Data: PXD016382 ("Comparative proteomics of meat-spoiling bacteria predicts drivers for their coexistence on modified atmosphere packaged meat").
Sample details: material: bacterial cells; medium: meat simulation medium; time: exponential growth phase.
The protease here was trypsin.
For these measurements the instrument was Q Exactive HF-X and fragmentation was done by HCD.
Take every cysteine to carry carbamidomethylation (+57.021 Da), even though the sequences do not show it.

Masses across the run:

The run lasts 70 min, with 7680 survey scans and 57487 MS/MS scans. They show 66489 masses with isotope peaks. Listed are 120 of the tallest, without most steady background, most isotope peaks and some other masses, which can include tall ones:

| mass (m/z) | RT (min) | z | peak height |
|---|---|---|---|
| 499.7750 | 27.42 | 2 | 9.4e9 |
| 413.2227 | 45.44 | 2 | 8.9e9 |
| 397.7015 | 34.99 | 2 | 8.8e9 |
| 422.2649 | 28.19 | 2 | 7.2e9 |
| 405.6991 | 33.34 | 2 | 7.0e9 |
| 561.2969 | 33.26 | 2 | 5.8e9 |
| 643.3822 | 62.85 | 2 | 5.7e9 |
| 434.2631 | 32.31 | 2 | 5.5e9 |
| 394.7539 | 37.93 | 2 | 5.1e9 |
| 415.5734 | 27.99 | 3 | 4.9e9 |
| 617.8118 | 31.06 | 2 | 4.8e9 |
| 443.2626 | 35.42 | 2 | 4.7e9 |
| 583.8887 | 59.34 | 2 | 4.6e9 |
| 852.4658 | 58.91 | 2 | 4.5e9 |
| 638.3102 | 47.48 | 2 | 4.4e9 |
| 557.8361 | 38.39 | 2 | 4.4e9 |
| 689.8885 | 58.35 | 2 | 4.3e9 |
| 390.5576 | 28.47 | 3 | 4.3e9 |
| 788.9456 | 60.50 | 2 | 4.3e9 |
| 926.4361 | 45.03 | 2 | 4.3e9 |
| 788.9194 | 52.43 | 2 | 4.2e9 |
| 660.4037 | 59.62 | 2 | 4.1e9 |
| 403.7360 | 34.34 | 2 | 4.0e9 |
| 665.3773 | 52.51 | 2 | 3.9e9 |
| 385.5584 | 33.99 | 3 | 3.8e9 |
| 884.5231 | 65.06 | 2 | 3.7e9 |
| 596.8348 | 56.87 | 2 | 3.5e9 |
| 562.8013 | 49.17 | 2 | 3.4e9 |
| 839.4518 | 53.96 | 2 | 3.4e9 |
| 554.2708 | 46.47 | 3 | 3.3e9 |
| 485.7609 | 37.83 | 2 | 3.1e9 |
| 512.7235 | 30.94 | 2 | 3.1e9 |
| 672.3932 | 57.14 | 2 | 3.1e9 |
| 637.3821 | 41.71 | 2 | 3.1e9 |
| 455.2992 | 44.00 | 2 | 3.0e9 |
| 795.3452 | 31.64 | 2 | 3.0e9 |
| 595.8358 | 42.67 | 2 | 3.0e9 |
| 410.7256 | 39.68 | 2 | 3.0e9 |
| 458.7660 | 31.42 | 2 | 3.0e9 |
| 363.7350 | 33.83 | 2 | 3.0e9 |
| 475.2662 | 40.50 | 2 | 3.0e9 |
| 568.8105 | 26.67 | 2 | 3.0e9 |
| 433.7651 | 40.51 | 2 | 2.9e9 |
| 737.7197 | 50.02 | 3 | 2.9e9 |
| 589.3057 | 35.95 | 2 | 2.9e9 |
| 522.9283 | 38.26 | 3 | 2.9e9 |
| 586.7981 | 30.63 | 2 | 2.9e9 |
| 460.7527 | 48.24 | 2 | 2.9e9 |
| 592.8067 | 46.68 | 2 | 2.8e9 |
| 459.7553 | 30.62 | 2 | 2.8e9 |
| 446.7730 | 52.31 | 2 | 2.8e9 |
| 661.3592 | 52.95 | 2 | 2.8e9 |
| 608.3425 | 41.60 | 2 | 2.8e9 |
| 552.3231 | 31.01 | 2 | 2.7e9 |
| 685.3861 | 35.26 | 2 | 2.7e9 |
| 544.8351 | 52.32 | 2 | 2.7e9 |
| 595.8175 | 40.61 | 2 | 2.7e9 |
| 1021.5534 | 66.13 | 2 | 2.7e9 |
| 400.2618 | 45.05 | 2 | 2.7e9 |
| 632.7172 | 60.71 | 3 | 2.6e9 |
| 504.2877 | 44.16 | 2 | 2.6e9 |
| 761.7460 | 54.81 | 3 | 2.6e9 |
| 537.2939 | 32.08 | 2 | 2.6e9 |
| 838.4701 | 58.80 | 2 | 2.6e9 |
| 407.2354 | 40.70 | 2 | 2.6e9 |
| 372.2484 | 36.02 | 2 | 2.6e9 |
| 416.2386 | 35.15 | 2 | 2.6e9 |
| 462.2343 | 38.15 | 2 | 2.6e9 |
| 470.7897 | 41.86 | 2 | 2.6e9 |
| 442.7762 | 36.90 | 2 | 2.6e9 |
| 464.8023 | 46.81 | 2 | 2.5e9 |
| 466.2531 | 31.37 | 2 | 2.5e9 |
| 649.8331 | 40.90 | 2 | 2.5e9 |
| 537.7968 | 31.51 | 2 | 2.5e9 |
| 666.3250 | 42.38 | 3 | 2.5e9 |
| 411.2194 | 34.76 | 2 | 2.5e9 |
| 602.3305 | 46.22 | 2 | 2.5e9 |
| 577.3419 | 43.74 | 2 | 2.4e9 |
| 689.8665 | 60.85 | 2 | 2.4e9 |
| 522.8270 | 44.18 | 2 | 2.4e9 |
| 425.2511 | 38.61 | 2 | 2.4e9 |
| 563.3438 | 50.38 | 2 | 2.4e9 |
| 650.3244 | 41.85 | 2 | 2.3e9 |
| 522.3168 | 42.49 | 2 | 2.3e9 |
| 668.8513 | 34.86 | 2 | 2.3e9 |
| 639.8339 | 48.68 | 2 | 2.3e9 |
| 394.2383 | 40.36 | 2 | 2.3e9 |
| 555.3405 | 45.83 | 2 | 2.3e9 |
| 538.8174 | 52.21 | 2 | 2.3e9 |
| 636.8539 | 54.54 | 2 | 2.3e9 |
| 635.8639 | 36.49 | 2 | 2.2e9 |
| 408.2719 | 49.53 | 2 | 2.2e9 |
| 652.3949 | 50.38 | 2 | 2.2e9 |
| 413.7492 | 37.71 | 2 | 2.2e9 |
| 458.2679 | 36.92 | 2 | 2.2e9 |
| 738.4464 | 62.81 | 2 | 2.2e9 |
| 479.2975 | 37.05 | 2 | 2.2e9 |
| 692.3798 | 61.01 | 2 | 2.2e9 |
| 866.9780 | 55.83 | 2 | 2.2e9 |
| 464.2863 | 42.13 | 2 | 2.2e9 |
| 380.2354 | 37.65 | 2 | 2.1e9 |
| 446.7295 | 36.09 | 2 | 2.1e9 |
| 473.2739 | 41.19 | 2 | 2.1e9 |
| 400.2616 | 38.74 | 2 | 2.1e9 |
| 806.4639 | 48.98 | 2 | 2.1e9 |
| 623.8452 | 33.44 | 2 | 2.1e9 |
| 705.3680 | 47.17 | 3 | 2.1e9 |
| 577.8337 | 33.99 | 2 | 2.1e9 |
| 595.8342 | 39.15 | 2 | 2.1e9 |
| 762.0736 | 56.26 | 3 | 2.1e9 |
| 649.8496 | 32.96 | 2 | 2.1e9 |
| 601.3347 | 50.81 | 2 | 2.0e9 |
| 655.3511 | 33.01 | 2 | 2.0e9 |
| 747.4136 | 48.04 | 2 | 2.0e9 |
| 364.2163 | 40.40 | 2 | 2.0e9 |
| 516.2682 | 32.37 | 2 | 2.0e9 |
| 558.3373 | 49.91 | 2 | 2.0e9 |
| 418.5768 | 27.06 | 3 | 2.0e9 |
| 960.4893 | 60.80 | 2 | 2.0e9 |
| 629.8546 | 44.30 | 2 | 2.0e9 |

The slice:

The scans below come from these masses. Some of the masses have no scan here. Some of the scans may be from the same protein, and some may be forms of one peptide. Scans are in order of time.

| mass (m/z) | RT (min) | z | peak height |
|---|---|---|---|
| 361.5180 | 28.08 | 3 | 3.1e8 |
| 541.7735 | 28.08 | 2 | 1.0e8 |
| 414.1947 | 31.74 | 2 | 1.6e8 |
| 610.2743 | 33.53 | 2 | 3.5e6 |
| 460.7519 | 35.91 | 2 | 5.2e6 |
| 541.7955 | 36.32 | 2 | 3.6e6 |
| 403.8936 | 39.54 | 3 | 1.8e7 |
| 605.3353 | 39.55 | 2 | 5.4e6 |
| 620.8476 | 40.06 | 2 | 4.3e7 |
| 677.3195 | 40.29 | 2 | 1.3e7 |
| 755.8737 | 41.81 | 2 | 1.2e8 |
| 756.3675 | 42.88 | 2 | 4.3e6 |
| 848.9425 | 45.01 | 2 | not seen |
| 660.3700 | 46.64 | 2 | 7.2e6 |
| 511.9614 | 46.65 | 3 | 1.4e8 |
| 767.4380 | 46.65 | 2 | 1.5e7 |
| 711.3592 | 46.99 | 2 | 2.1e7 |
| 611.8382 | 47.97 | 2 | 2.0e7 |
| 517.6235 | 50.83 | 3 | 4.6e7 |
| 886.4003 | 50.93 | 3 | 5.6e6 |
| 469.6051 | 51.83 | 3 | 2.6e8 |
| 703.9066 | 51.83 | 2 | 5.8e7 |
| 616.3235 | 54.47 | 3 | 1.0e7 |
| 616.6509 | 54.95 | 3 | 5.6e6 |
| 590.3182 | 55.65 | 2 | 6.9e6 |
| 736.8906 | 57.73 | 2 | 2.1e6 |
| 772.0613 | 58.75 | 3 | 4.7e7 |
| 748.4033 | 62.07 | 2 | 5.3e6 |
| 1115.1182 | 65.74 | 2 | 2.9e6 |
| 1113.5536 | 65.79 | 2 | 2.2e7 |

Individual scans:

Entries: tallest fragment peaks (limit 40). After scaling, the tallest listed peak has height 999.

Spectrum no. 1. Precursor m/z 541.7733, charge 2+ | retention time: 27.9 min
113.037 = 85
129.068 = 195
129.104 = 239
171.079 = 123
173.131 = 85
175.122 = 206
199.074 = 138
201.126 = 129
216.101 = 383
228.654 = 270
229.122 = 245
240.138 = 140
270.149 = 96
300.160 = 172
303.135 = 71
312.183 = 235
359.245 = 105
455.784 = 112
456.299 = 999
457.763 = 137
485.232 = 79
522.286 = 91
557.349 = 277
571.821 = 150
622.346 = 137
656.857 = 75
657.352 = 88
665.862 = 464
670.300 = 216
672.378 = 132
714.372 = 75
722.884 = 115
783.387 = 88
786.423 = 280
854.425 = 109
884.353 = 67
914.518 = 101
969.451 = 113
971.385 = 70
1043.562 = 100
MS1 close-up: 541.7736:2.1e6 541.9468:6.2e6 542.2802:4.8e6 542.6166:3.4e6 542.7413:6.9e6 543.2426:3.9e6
Assignment: IDALNEDHR [almost certain, 99%]
Fragment annotation: 175.122 = y1+ | 312.183 = y2+ | 670.300 = y5+ | 783.387 = y6+ | 854.425 = y7+ | 969.451 = y8+ | 485.232 = y8++ | 229.122 = b2+ | 300.160 = b3+ | 201.126 = a2+

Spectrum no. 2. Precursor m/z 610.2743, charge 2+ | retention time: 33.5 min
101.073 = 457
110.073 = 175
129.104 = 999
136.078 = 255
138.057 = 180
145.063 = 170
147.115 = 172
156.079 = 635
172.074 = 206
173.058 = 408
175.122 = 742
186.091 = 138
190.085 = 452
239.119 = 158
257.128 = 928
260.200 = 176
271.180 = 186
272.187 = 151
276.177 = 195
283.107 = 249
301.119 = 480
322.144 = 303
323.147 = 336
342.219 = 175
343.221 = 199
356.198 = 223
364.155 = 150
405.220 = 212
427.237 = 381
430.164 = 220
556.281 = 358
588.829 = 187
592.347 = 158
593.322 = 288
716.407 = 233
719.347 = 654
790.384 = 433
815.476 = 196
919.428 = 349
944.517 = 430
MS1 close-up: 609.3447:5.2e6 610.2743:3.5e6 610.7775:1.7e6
Assignment: DGQEAYEAVTH [almost certain, 99%]
Fragment annotation: 156.079 = y1+ | 257.128 = y2+ | 356.198 = y3+ | 427.237 = y4+ | 556.281 = y5+ | 719.347 = y6+ | 790.384 = y7+ | 919.428 = y8+ | 173.058 = b2+ | 301.119 = b3+ | 430.164 = b4+ | 239.119 = y2-H2O+ | 283.107 = b3-H2O+ | 145.063 = a2+ | 186.091 = int. GQ | 364.155 = int. EAY | 101.073 = imm. Q | 110.073 = imm. H | 136.078 = imm. Y

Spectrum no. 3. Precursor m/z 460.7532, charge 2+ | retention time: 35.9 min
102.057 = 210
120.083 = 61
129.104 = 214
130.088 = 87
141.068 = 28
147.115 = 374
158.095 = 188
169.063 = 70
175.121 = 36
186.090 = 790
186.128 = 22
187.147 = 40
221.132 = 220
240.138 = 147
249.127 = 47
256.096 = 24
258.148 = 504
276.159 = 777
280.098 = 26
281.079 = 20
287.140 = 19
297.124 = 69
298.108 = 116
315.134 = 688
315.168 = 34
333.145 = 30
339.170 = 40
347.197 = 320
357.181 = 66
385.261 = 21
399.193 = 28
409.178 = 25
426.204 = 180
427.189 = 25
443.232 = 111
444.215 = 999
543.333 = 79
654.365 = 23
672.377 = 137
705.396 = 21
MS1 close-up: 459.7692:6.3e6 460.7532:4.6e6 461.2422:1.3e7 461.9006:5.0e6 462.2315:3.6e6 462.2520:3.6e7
Assignment: TFEGTPIR [more likely than not, 70%]
Fragment annotation: 175.121 = y1+ | 385.261 = y3+ | 543.333 = y5+ | 672.377 = y6+ | 249.127 = b2+ | 158.095 = y1-NH3+ | 654.365 = y6-H2O+ | 221.132 = a2+ | 102.057 = imm. E | 120.083 = imm. F

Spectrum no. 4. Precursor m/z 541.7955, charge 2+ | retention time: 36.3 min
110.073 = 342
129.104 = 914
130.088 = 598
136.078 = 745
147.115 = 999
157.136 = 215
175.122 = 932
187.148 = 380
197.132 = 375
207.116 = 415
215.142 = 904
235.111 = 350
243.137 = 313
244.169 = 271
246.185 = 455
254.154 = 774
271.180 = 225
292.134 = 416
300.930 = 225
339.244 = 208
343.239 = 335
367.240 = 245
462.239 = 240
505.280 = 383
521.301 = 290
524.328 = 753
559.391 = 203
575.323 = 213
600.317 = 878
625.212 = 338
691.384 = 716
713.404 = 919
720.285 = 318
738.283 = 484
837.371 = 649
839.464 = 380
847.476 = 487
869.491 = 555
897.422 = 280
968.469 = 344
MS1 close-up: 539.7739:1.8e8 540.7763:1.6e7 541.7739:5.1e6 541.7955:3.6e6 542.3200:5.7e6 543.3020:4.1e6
Assignment: YAGVSVGSVSR isolated at M+1 [almost certain, 99%]
Fragment annotation: 175.122 = y1+ | 505.280 = y5+ | 691.384 = y7+ | 847.476 = y9+ | 235.111 = b2+ | 292.134 = b3+ | 207.116 = a2+ | 136.078 = imm. Y

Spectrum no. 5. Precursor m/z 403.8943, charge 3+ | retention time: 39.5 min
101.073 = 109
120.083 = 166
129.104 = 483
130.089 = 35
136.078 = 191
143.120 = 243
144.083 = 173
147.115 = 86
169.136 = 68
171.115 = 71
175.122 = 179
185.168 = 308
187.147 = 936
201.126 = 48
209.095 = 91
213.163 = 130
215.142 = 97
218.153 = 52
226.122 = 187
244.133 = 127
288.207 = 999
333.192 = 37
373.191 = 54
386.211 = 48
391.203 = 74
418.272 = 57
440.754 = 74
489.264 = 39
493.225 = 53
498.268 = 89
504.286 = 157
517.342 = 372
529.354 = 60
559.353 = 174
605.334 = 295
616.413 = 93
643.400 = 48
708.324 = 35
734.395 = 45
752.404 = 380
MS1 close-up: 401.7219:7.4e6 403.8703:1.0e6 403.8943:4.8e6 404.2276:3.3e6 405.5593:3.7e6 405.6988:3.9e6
Assignment: TLDKFTTDIR [almost certain, 99%]
Fragment annotation: 175.122 = y1+ | 288.207 = y2+ | 504.286 = y4+ | 752.404 = y6+ | 440.754 = y7++ | 498.268 = y8++ | 215.142 = b2+ | 605.334 = b5+ | 386.211 = y3-NH3+ | 244.133 = y4-NH3++ | 734.395 = y6-H2O+ | 489.264 = y8-H2O++ | 187.147 = a2+ | 391.203 = int. DKF | 120.083 = imm. F

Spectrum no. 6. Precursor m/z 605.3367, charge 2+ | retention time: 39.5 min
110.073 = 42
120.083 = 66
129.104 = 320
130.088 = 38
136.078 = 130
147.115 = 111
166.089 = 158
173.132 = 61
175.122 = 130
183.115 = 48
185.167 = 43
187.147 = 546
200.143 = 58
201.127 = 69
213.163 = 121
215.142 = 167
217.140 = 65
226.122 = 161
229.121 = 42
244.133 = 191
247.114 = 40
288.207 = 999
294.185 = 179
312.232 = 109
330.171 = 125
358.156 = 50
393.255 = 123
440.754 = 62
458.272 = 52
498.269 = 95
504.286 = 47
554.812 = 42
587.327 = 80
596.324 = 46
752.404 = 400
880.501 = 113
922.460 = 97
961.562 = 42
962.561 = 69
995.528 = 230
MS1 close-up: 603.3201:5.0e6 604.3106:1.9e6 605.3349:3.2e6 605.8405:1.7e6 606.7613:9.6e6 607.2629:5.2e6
Same neutral mass as scan 5, in a different charge state and at about the same time. Shared peaks include scan 5's b2+, y1+, y2+, y4+, y6+, y7++ and y8++.
Assignment: TLDKFTTDIR [almost certain, 99%]
Fragment annotation: 175.122 = y1+ | 288.207 = y2+ | 504.286 = y4+ | 752.404 = y6+ | 880.501 = y7+ | 440.754 = y7++ | 995.528 = y8+ | 498.269 = y8++ | 554.812 = y9++ | 215.142 = b2+ | 330.171 = b3+ | 458.272 = b4+ | 922.460 = b8+ | 587.327 = b5-H2O+ | 187.147 = a2+ | 201.127 = int. LD-CO | 229.121 = int. LD | 244.133 = int. DK | 120.083 = imm. F

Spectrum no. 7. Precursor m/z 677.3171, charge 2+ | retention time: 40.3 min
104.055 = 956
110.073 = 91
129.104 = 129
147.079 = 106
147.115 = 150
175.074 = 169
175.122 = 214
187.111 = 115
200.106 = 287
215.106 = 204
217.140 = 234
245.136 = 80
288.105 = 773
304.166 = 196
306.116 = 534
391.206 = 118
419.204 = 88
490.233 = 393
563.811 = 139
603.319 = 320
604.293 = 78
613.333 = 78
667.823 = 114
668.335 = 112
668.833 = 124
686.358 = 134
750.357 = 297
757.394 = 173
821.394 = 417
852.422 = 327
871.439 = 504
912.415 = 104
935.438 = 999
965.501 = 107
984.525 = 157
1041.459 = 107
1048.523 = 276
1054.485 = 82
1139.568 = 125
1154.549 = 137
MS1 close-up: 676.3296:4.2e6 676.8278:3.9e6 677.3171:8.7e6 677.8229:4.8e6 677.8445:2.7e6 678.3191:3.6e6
Assignment: SSMINAM(ox)LGEER [highly likely, 90%]
Fragment annotation: 175.122 = y1+ | 304.166 = y2+ | 490.233 = y4+ | 603.319 = y5+ | 750.357 = y6+ | 821.394 = y7+ | 935.438 = y8+ | 1048.523 = y9+ | 175.074 = b2+ | 306.116 = b3+ | 419.204 = b4+ | 686.358 = y6-CH4SO+ | 757.394 = y7-CH4SO+ | 871.439 = y8-CH4SO+ | 984.525 = y9-CH4SO+ | 288.105 = b3-H2O+ | 147.079 = a2+ | 391.206 = a4+ | 217.140 = int. MI-CO | 245.136 = int. MI | 104.055 = imm. M

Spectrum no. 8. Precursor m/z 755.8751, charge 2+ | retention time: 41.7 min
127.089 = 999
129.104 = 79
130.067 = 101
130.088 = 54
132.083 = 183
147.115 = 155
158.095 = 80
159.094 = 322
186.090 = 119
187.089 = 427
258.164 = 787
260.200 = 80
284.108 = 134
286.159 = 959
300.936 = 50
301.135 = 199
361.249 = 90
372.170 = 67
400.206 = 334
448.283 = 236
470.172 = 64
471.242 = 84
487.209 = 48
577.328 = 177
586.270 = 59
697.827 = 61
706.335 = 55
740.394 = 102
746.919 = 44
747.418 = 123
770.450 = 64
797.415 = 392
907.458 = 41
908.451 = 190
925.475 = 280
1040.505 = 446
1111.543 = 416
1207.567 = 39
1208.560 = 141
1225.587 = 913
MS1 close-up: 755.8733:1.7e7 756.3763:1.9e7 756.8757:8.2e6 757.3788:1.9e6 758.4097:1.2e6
Assignment: VWNADQGYESTLK [almost certain, 99%]
Fragment annotation: 147.115 = y1+ | 260.200 = y2+ | 361.249 = y3+ | 448.283 = y4+ | 577.328 = y5+ | 740.394 = y6+ | 797.415 = y7+ | 925.475 = y8+ | 1040.505 = y9+ | 1111.543 = y10+ | 1225.587 = y11+ | 706.335 = y12++ | 286.159 = b2+ | 400.206 = b3+ | 471.242 = b4+ | 586.270 = b5+ | 129.104 = y1-H2O+ | 130.088 = y1-NH3+ | 907.458 = y8-H2O+ | 908.451 = y8-NH3+ | 1207.567 = y11-H2O+ | 1208.560 = y11-NH3+ | 697.827 = y12-NH3++ | 258.164 = a2+ | 158.095 = int. NA-CO | 186.090 = int. NA | 301.135 = int. WN | 372.170 = int. WNA | 159.094 = imm. W

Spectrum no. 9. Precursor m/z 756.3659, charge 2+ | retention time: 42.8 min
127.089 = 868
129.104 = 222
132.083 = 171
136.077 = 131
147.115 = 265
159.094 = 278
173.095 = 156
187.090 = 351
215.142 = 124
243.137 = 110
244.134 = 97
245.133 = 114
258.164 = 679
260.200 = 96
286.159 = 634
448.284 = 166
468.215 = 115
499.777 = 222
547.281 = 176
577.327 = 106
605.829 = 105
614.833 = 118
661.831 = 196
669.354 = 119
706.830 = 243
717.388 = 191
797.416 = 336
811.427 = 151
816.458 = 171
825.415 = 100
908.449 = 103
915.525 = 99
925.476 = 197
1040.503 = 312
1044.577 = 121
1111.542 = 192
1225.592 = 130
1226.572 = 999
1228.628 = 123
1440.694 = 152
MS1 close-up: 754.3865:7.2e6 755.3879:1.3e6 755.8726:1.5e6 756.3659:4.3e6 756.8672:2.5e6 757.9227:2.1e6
Relative to scan 8, the neutral mass is about 0.98 Da heavier. Shared peaks include scan 8's y1+, y2+, y4+, y5+, y7+, y8+, y9+ and y10+. Moved by the same mass, divided by the ion's charge: that scan's y11+ to 1226.572, y12++ to 706.830.
Assignment: VWN(deam)ADQGYESTLK [almost certain, 99%]
Fragment annotation: 147.115 = y1+ | 260.200 = y2+ | 448.284 = y4+ | 577.327 = y5+ | 797.416 = y7+ | 925.476 = y8+ | 1040.503 = y9+ | 1111.542 = y10+ | 1226.572 = y11+ | 706.830 = y12++ | 286.159 = b2+ | 129.104 = y1-H2O+ | 908.449 = y8-NH3+ | 258.164 = a2+ | 215.142 = int. TL | 136.077 = imm. Y | 159.094 = imm. W

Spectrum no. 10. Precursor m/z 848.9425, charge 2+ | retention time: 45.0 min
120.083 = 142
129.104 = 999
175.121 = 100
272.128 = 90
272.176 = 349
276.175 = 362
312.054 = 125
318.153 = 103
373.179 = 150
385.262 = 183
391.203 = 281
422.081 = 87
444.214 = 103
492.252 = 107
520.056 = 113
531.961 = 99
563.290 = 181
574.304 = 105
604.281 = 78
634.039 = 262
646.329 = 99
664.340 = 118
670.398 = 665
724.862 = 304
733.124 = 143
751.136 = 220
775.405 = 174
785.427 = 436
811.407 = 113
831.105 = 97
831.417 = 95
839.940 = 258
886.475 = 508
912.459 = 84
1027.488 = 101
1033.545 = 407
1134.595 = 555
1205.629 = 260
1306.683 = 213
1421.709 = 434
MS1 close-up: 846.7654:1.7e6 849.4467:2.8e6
Assignment: FKDTATFTN(deam)GVEIPR [almost certain, 99%]
Fragment annotation: 175.121 = y1+ | 272.176 = y2+ | 385.262 = y3+ | 670.398 = y6+ | 785.427 = y7+ | 886.475 = y8+ | 1033.545 = y9+ | 1134.595 = y10+ | 1205.629 = y11+ | 1306.683 = y12+ | 1421.709 = y13+ | 775.405 = y14++ | 276.175 = b2+ | 391.203 = b3+ | 492.252 = b4+ | 563.290 = b5+ | 664.340 = b6+ | 811.407 = b7+ | 912.459 = b8+ | 1027.488 = b9+ | 646.329 = b6-H2O+ | 839.940 = precursor-H2O++ | 272.128 = int. N(deam)GV | 373.179 = int. TN(deam)GV | 120.083 = imm. F

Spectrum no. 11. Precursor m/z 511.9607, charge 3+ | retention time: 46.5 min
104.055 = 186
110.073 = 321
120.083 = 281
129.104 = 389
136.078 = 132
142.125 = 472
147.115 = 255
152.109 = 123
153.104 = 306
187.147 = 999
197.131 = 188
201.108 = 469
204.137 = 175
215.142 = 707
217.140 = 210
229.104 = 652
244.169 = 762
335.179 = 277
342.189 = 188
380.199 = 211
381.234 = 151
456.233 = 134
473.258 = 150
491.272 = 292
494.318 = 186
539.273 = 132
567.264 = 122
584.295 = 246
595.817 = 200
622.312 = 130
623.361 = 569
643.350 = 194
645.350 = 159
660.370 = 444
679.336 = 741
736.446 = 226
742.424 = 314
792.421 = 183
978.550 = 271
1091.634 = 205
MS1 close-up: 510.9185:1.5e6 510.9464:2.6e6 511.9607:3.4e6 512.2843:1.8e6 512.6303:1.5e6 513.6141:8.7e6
Assignment: ITPMINQIELHPK [almost certain, 99%]
Fragment annotation: 147.115 = y1+ | 244.169 = y2+ | 381.234 = y3+ | 494.318 = y4+ | 623.361 = y5+ | 736.446 = y6+ | 978.550 = y8+ | 1091.634 = y9+ | 660.370 = y11++ | 215.142 = b2+ | 129.104 = y1-H2O+ | 197.131 = b2-H2O+ | 187.147 = a2+ | 201.108 = int. PM-CO | 229.104 = int. PM | 342.189 = int. PMI | 380.199 = int. ELH | 456.233 = int. PMIN | 584.295 = int. PMINQ | 104.055 = imm. M | 110.073 = imm. H

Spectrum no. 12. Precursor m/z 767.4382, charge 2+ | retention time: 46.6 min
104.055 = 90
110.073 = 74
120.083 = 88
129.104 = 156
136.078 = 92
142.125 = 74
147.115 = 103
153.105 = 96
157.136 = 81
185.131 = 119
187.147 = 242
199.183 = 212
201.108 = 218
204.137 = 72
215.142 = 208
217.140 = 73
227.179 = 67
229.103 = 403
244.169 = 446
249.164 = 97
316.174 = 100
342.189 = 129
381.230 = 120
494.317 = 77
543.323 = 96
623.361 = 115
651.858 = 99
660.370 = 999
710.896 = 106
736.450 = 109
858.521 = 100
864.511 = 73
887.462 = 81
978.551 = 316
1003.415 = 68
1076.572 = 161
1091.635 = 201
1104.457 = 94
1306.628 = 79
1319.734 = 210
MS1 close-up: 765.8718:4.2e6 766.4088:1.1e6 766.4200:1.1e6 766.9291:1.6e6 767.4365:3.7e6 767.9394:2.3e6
The same neutral mass as scan 11, in a different charge state and at about the same time. Recurring here: scan 11's y2+, y3+, y4+, y5+, y6+, y8+, y9+ and y11++.
Assignment: ITPMINQIELHPK [almost certain, 99%]
Fragment annotation: 147.115 = y1+ | 244.169 = y2+ | 381.230 = y3+ | 494.317 = y4+ | 623.361 = y5+ | 736.450 = y6+ | 864.511 = y7+ | 978.551 = y8+ | 1091.635 = y9+ | 1319.734 = y11+ | 660.370 = y11++ | 710.896 = y12++ | 215.142 = b2+ | 129.104 = y1-H2O+ | 651.858 = y11-NH3++ | 187.147 = a2+ | 201.108 = int. PM-CO | 229.103 = int. PM | 342.189 = int. PMI | 104.055 = imm. M | 110.073 = imm. H

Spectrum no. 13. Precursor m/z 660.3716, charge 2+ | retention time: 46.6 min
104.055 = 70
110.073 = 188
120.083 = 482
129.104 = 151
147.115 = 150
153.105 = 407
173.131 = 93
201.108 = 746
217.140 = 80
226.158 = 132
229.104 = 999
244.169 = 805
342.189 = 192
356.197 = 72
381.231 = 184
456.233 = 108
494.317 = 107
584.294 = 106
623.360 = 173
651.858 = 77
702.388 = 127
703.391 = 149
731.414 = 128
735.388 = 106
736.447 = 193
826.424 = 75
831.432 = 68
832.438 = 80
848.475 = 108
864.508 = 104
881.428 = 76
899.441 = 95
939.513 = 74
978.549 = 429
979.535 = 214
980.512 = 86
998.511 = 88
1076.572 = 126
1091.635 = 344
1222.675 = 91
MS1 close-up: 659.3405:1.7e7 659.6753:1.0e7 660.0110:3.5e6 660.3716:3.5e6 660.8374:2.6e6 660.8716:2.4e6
Compared with scan 11, the neutral mass is about 214.13 Da lighter. The two peak together, so the shorter may have broken off the longer in the ion source. The peaks in common include that scan's y1+, y2+, y3+, y4+, y5+, y6+, y8+ and y9+.
Assignment: PMINQIELHPK [almost certain, 99%]
Fragment annotation: 147.115 = y1+ | 244.169 = y2+ | 381.231 = y3+ | 494.317 = y4+ | 623.360 = y5+ | 736.447 = y6+ | 864.508 = y7+ | 978.549 = y8+ | 1091.635 = y9+ | 1222.675 = y10+ | 229.104 = b2+ | 342.189 = b3+ | 456.233 = b4+ | 584.294 = b5+ | 826.424 = b7+ | 939.513 = b8+ | 1076.572 = b9+ | 129.104 = y1-H2O+ | 226.158 = y2-H2O+ | 201.108 = a2+ | 651.858 = precursor-NH3++ | 356.197 = int. INQ | 104.055 = imm. M | 110.073 = imm. H

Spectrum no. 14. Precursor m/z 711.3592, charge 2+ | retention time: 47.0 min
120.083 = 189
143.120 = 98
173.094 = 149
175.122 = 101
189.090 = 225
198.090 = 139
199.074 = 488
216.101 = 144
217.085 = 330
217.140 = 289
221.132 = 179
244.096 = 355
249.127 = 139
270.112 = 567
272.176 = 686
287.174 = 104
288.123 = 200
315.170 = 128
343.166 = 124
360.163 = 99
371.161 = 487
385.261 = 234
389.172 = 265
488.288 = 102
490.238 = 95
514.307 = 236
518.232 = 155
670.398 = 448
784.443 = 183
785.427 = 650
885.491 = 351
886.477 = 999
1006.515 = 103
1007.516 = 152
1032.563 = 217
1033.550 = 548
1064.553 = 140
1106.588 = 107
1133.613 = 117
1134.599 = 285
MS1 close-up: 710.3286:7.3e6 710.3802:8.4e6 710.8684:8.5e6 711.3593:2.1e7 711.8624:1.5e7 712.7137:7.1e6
Compared with scan 10, this peptide measures about 275.17 Da lighter. Shared peaks include that scan's y1+, y2+, y3+, y6+, y7+, y8+, y9+ and y10+. Shifted by that mass: that scan's b4+ to 217.085 (b2+ here), b5+ to 288.123 (b3+ here), b6+ to 389.172 (b4+ here).
Assignment: DTATFTN(deam)GVEIPR [almost certain, 98%]
Fragment annotation: 175.122 = y1+ | 272.176 = y2+ | 385.261 = y3+ | 514.307 = y4+ | 670.398 = y6+ | 785.427 = y7+ | 886.477 = y8+ | 1033.550 = y9+ | 1134.599 = y10+ | 217.085 = b2+ | 288.123 = b3+ | 389.172 = b4+ | 199.074 = b2-H2O+ | 270.112 = b3-H2O+ | 371.161 = b4-H2O+ | 518.232 = b5-H2O+ | 189.090 = a2+ | 173.094 = int. TA | 221.132 = int. TF-CO | 249.127 = int. TF | 120.083 = imm. F

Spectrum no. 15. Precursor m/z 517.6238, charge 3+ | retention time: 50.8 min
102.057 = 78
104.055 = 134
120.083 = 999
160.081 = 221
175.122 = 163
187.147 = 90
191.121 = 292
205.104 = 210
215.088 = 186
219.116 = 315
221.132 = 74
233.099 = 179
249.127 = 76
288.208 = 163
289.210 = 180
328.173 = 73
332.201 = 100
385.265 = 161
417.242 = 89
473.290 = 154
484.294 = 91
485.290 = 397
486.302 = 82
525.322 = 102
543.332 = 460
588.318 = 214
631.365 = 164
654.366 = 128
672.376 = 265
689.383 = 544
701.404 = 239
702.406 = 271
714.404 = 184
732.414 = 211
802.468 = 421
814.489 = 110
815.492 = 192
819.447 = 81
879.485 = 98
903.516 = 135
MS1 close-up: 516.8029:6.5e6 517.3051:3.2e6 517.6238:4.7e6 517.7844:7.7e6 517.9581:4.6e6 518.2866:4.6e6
Assignment: IRDVFTFEGTPIR [almost certain, 99%]
Fragment annotation: 175.122 = y1+ | 288.208 = y2+ | 385.265 = y3+ | 543.332 = y5+ | 672.376 = y6+ | 819.447 = y7+ | 484.294 = b4+ | 631.365 = b5+ | 732.414 = b6+ | 879.485 = b7+ | 525.322 = y5-H2O+ | 654.366 = y6-H2O+ | 714.404 = b6-H2O+ | 102.057 = imm. E | 120.083 = imm. F
Probably mixed in: AFILDGIQR/2 at m/z 516.80, with 219.116 = b2+ | 332.201 = b3+ | 473.290 = y4+ | 588.318 = y5+ | 701.404 = y6+ | 814.489 = y7+

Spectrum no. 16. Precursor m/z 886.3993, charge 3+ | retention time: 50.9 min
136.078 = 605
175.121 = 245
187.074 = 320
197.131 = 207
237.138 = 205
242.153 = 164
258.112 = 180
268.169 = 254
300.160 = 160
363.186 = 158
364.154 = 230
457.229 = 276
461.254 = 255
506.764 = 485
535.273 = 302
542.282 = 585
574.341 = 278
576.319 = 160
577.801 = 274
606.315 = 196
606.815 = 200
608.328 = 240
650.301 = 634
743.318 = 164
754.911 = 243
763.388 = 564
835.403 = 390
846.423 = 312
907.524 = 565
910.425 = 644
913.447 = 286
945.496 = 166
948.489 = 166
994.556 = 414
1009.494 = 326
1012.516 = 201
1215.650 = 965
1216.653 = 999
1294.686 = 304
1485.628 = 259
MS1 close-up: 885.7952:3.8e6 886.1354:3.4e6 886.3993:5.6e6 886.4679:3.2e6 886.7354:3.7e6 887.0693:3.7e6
Assignment: DAIDTPHTFDDQEYVM(ox)IDTAGMR [highly likely, 90%]
Fragment annotation: 175.121 = y1+ | 363.186 = y3+ | 535.273 = y5+ | 650.301 = y6+ | 763.388 = y7+ | 910.425 = y8+ | 1009.494 = y9+ | 187.074 = b2+ | 300.160 = b3+ | 1485.628 = b13+ | 743.318 = b13++ | 846.423 = y8-CH4SO+ | 945.496 = y9-CH4SO+ | 136.078 = imm. Y
Probably mixed in: FDTLGGWSPHVLSAQR/2 at m/z 885.96, with 364.154 = b3+ | 461.254 = y4+ | 574.341 = y5+ | 907.524 = y8+ | 994.556 = y9+ | 1294.686 = y12+

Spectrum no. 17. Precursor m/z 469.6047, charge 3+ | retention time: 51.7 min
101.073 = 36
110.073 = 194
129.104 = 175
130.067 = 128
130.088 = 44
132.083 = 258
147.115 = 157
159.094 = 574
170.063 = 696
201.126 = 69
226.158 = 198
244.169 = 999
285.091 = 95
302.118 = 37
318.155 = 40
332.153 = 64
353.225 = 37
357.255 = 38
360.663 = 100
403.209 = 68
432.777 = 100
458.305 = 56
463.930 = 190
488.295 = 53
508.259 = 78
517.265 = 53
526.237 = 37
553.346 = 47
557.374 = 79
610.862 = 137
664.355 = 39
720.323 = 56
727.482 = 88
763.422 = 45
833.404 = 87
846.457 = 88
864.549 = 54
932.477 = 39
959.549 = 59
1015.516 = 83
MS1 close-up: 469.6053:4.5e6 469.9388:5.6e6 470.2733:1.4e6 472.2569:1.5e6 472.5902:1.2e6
Assignment: WDLQHGIVTIPK [almost certain, 99%]
Fragment annotation: 147.115 = y1+ | 244.169 = y2+ | 357.255 = y3+ | 458.305 = y4+ | 557.374 = y5+ | 727.482 = y7+ | 864.549 = y8+ | 432.777 = y8++ | 553.346 = y10++ | 610.862 = y11++ | 302.118 = b2+ | 129.104 = y1-H2O+ | 130.088 = y1-NH3+ | 226.158 = y2-H2O+ | 488.295 = y9-NH3++ | 526.237 = b4-NH3+ | 332.153 = b5-NH3++ | 720.323 = b6-NH3+ | 360.663 = b6-NH3++ | 833.404 = b7-NH3+ | 932.477 = b8-NH3+ | 517.265 = b9-NH3++ | 463.930 = precursor-NH3+++ | 201.126 = int. VT | 101.073 = imm. Q | 110.073 = imm. H | 159.094 = imm. W

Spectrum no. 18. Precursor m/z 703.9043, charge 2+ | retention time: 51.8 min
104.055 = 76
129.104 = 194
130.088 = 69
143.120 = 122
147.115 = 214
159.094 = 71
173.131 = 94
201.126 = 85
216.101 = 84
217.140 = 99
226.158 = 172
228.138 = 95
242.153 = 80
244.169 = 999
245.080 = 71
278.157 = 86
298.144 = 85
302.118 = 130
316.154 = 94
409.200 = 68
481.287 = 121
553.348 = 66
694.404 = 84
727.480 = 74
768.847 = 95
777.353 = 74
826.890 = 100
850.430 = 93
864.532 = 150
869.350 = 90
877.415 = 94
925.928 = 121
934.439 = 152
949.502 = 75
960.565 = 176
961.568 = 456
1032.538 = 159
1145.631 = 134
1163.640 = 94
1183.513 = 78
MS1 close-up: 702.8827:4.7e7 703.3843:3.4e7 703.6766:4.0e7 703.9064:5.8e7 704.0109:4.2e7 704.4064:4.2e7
The same neutral mass as scan 17, at another charge and at about the same time. Shared peaks include scan 17's b2+, y1+, y2+, y7+ and y10++.
Assignment: WDLQHGIVTIPK [almost certain, 99%]
Fragment annotation: 147.115 = y1+ | 244.169 = y2+ | 727.480 = y7+ | 553.348 = y10++ | 302.118 = b2+ | 850.430 = b7+ | 949.502 = b8+ | 1163.640 = b10+ | 129.104 = y1-H2O+ | 130.088 = y1-NH3+ | 226.158 = y2-H2O+ | 1032.538 = b9-H2O+ | 1145.631 = b10-H2O+ | 173.131 = int. VT-CO | 201.126 = int. VT | 242.153 = int. LQ | 159.094 = imm. W

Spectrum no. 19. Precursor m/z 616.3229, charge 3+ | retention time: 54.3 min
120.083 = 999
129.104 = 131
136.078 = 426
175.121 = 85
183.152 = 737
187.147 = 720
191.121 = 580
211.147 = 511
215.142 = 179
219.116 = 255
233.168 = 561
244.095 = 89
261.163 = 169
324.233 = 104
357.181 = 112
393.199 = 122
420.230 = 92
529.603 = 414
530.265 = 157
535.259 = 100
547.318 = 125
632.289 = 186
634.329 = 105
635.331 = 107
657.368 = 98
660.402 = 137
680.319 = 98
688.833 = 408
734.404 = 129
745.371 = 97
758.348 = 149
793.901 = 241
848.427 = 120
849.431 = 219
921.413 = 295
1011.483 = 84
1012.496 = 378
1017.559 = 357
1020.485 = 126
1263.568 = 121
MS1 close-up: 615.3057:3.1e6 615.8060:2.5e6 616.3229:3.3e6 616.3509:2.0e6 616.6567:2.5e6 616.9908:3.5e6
Assignment: LFPIINEVYNNHSMR [almost certain, 99%]
Fragment annotation: 175.121 = y1+ | 393.199 = y3+ | 758.348 = y6+ | 921.413 = y7+ | 1020.485 = y8+ | 1263.568 = y10+ | 632.289 = y10++ | 688.833 = y11++ | 745.371 = y12++ | 793.901 = y13++ | 529.603 = y13+++ | 261.163 = b2+ | 680.319 = y11-NH3++ | 233.168 = a2+ | 183.152 = int. PI-CO | 211.147 = int. PI | 244.095 = int. NE | 324.233 = int. PII | 357.181 = int. INE | 120.083 = imm. F | 136.078 = imm. Y

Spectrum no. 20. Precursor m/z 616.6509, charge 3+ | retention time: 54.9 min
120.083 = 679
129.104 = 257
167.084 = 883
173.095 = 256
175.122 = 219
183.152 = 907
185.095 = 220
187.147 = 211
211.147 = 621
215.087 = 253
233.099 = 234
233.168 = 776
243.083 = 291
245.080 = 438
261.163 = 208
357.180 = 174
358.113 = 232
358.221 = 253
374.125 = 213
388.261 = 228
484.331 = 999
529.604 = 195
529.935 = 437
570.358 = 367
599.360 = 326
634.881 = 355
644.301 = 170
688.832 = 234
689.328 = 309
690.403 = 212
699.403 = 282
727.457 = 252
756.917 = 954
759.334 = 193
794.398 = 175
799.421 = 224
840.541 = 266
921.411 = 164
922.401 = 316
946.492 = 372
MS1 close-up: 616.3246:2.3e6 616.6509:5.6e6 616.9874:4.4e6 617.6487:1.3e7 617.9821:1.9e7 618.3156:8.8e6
Relative to scan 19, the neutral mass is about 0.98 Da heavier. The peaks in common include that scan's b2+ and y1+. Moved by the same mass, divided by the ion's charge: that scan's y6+ to 759.334, y7+ to 922.401, y11++ to 689.328, y13++ to 794.398, y13+++ to 529.935.
Assignment: LFPIINEVYN(deam)NHSMR [highly likely, 85%]
Fragment annotation: 175.122 = y1+ | 644.301 = y5+ | 759.334 = y6+ | 922.401 = y7+ | 689.328 = y11++ | 794.398 = y13++ | 529.935 = y13+++ | 261.163 = b2+ | 358.221 = b3+ | 233.168 = a2+ | 357.180 = int. INE | 120.083 = imm. F

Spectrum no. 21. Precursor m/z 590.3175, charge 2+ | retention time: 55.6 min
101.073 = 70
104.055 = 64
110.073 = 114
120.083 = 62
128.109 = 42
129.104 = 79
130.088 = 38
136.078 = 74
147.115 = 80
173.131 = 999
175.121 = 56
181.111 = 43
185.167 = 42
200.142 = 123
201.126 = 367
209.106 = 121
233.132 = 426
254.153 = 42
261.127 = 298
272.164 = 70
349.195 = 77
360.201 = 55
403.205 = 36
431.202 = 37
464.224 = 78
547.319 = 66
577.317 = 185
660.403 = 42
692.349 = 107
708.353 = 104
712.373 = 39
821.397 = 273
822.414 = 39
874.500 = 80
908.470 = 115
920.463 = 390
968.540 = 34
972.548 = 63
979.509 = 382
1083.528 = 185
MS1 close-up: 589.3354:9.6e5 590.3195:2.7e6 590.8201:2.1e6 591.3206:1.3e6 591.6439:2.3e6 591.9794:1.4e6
Assignment: TVASLMIDAMK [almost certain, 99%]
Fragment annotation: 147.115 = y1+ | 349.195 = y3+ | 464.224 = y4+ | 708.353 = y6+ | 908.470 = y8+ | 979.509 = y9+ | 201.126 = b2+ | 272.164 = b3+ | 129.104 = y1-H2O+ | 130.088 = y1-NH3+ | 261.127 = y2-NH3+ | 254.153 = b3-H2O+ | 173.131 = a2+ | 403.205 = int. ASLM | 431.202 = int. MIDA | 104.055 = imm. M

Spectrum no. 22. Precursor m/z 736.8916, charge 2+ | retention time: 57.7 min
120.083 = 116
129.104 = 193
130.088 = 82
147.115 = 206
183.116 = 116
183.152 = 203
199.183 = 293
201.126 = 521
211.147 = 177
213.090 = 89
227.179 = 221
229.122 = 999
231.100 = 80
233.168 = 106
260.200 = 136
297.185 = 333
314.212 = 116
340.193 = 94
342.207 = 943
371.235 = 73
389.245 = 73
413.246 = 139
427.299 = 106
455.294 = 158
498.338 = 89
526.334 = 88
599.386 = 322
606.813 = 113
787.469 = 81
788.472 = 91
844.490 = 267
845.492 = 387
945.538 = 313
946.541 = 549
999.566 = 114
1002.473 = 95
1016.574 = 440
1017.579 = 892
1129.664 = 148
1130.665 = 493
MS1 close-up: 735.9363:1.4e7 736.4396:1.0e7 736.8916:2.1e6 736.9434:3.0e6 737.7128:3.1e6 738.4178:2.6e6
Assignment: LFPIINEVYNNH [about even, 50%]
Fragment annotation: 1002.473 = y8+ | 606.813 = y10++ | 233.168 = a2+ | 120.083 = imm. F

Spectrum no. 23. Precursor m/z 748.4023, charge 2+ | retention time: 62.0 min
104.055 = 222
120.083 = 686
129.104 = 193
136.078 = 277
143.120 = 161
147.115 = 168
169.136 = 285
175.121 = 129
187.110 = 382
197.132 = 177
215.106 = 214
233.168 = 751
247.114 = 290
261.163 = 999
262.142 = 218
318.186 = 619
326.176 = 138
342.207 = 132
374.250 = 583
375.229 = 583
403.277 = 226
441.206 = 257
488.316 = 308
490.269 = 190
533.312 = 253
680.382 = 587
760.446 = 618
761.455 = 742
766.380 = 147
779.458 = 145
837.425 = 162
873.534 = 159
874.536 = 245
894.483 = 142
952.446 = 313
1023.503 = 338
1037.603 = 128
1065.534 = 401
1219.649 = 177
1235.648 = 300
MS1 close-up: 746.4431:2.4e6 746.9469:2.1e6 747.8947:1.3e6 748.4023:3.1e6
Assignment: FLGILDAFETQNK [almost certain, 99%]
Fragment annotation: 147.115 = y1+ | 490.269 = y4+ | 766.380 = y6+ | 837.425 = y7+ | 952.446 = y8+ | 1065.534 = y9+ | 261.163 = b2+ | 318.186 = b3+ | 1235.648 = b11+ | 129.104 = y1-H2O+ | 233.168 = a2+ | 342.207 = int. ILD | 120.083 = imm. F

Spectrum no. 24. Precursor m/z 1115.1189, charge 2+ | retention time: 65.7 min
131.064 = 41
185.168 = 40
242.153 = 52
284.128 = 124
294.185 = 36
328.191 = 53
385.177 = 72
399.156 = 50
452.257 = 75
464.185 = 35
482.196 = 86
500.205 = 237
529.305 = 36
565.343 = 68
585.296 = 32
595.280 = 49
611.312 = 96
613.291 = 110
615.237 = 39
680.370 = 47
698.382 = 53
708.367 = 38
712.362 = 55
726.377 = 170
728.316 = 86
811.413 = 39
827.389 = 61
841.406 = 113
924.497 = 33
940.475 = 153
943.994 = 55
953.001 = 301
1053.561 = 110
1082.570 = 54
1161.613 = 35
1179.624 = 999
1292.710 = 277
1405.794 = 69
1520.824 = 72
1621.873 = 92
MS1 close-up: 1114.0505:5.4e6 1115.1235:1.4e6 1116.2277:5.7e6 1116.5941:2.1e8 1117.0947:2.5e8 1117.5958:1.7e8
Assignment: LQLEYIDLYLIHWPVADK [about even, 60%]
Fragment annotation: 529.305 = y5+ | 242.153 = b2+ | 726.377 = y12-H2O++

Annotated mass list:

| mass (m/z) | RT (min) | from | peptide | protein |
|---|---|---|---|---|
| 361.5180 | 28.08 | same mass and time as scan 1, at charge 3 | IDALNEDHR | Aldo/keto reductase (A0A1D2L5Q5) |
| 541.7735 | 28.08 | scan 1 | IDALNEDHR | Aldo/keto reductase (A0A1D2L5Q5) |
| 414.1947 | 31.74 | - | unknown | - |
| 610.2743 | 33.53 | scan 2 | DGQEAYEAVTH | Aldo/keto reductase (A0A1D2L5Q5) |
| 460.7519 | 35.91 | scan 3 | TFEGTPIR (uncertain) | der, if the peptide is right |
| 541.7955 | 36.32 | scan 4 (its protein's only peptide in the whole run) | YAGVSVGSVSR isolated at M+1 | LacI family transcriptional regulator (A0A1D2KCZ1) (rests on one peptide) |
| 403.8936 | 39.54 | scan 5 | TLDKFTTDIR | der |
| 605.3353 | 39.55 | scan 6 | TLDKFTTDIR | der |
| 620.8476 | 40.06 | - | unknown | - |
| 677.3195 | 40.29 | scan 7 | SSMINAM(ox)LGEER | der |
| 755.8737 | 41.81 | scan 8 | VWNADQGYESTLK | Aldo/keto reductase (A0A1D2L5Q5) |
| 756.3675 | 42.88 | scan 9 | VWN(deam)ADQGYESTLK | Aldo/keto reductase (A0A1D2L5Q5) |
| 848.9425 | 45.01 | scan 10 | FKDTATFTN(deam)GVEIPR | Aldo/keto reductase (A0A1D2L5Q5) |
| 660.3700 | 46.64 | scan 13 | PMINQIELHPK | Aldo/keto reductase (A0A1D2L5Q5) |
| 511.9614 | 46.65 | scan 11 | ITPMINQIELHPK | Aldo/keto reductase (A0A1D2L5Q5) |
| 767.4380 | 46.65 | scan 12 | ITPMINQIELHPK | Aldo/keto reductase (A0A1D2L5Q5) |
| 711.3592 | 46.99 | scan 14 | DTATFTN(deam)GVEIPR | Aldo/keto reductase (A0A1D2L5Q5) |
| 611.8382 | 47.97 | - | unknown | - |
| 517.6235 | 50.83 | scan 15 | IRDVFTFEGTPIR | der |
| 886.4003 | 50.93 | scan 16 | DAIDTPHTFDDQEYVM(ox)IDTAGMR | der |
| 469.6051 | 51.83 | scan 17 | WDLQHGIVTIPK | Aldo/keto reductase (A0A1D2L5Q5) |
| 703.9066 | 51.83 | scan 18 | WDLQHGIVTIPK | Aldo/keto reductase (A0A1D2L5Q5) |
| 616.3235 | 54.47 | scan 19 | LFPIINEVYNNHSMR | der |
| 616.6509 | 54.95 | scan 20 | LFPIINEVYN(deam)NHSMR | der |
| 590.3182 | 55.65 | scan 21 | TVASLMIDAMK | Putative magnesium efflux pump (A0A2X0RVI5) |
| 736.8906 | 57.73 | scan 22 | LFPIINEVYNNH (uncertain) | der, if the peptide is right |
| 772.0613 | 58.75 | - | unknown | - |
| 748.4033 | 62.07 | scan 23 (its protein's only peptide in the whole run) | FLGILDAFETQNK | LacI family transcriptional regulator (A0A1D2KCZ1) (rests on one peptide) |
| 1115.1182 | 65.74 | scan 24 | LQLEYIDLYLIHWPVADK (uncertain) | Aldo/keto reductase (A0A1D2L5Q5), if the peptide is right |
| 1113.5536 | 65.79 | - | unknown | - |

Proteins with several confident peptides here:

- Scans 1, 2, 8, 9, 10, 11, 12, 13, 14, 17 and 18: 8 peptides of Aldo/keto reductase (CNY62_03035, A0A1D2L5Q5). These scans cover residues 3-17, 27-37, 78-90, 155-167, 219-230 and 256-264 of its 274 residues. Scan 24 may belong here too.
- Scans 4 and 23: 2 peptides of LacI family transcriptional regulator (CNY62_08045, A0A1D2KCZ1). These scans cover residues 10-20 and 194-206 of its 335 residues.
- Scans 5, 6, 7, 15, 16, 19 and 20: 5 peptides of GTPase Der (der, A0A1D2JX04). These scans cover residues 189-200, 212-234, 305-314, 339-353 and 417-429 of its 436 residues. Scans 3 and 22 may belong here too.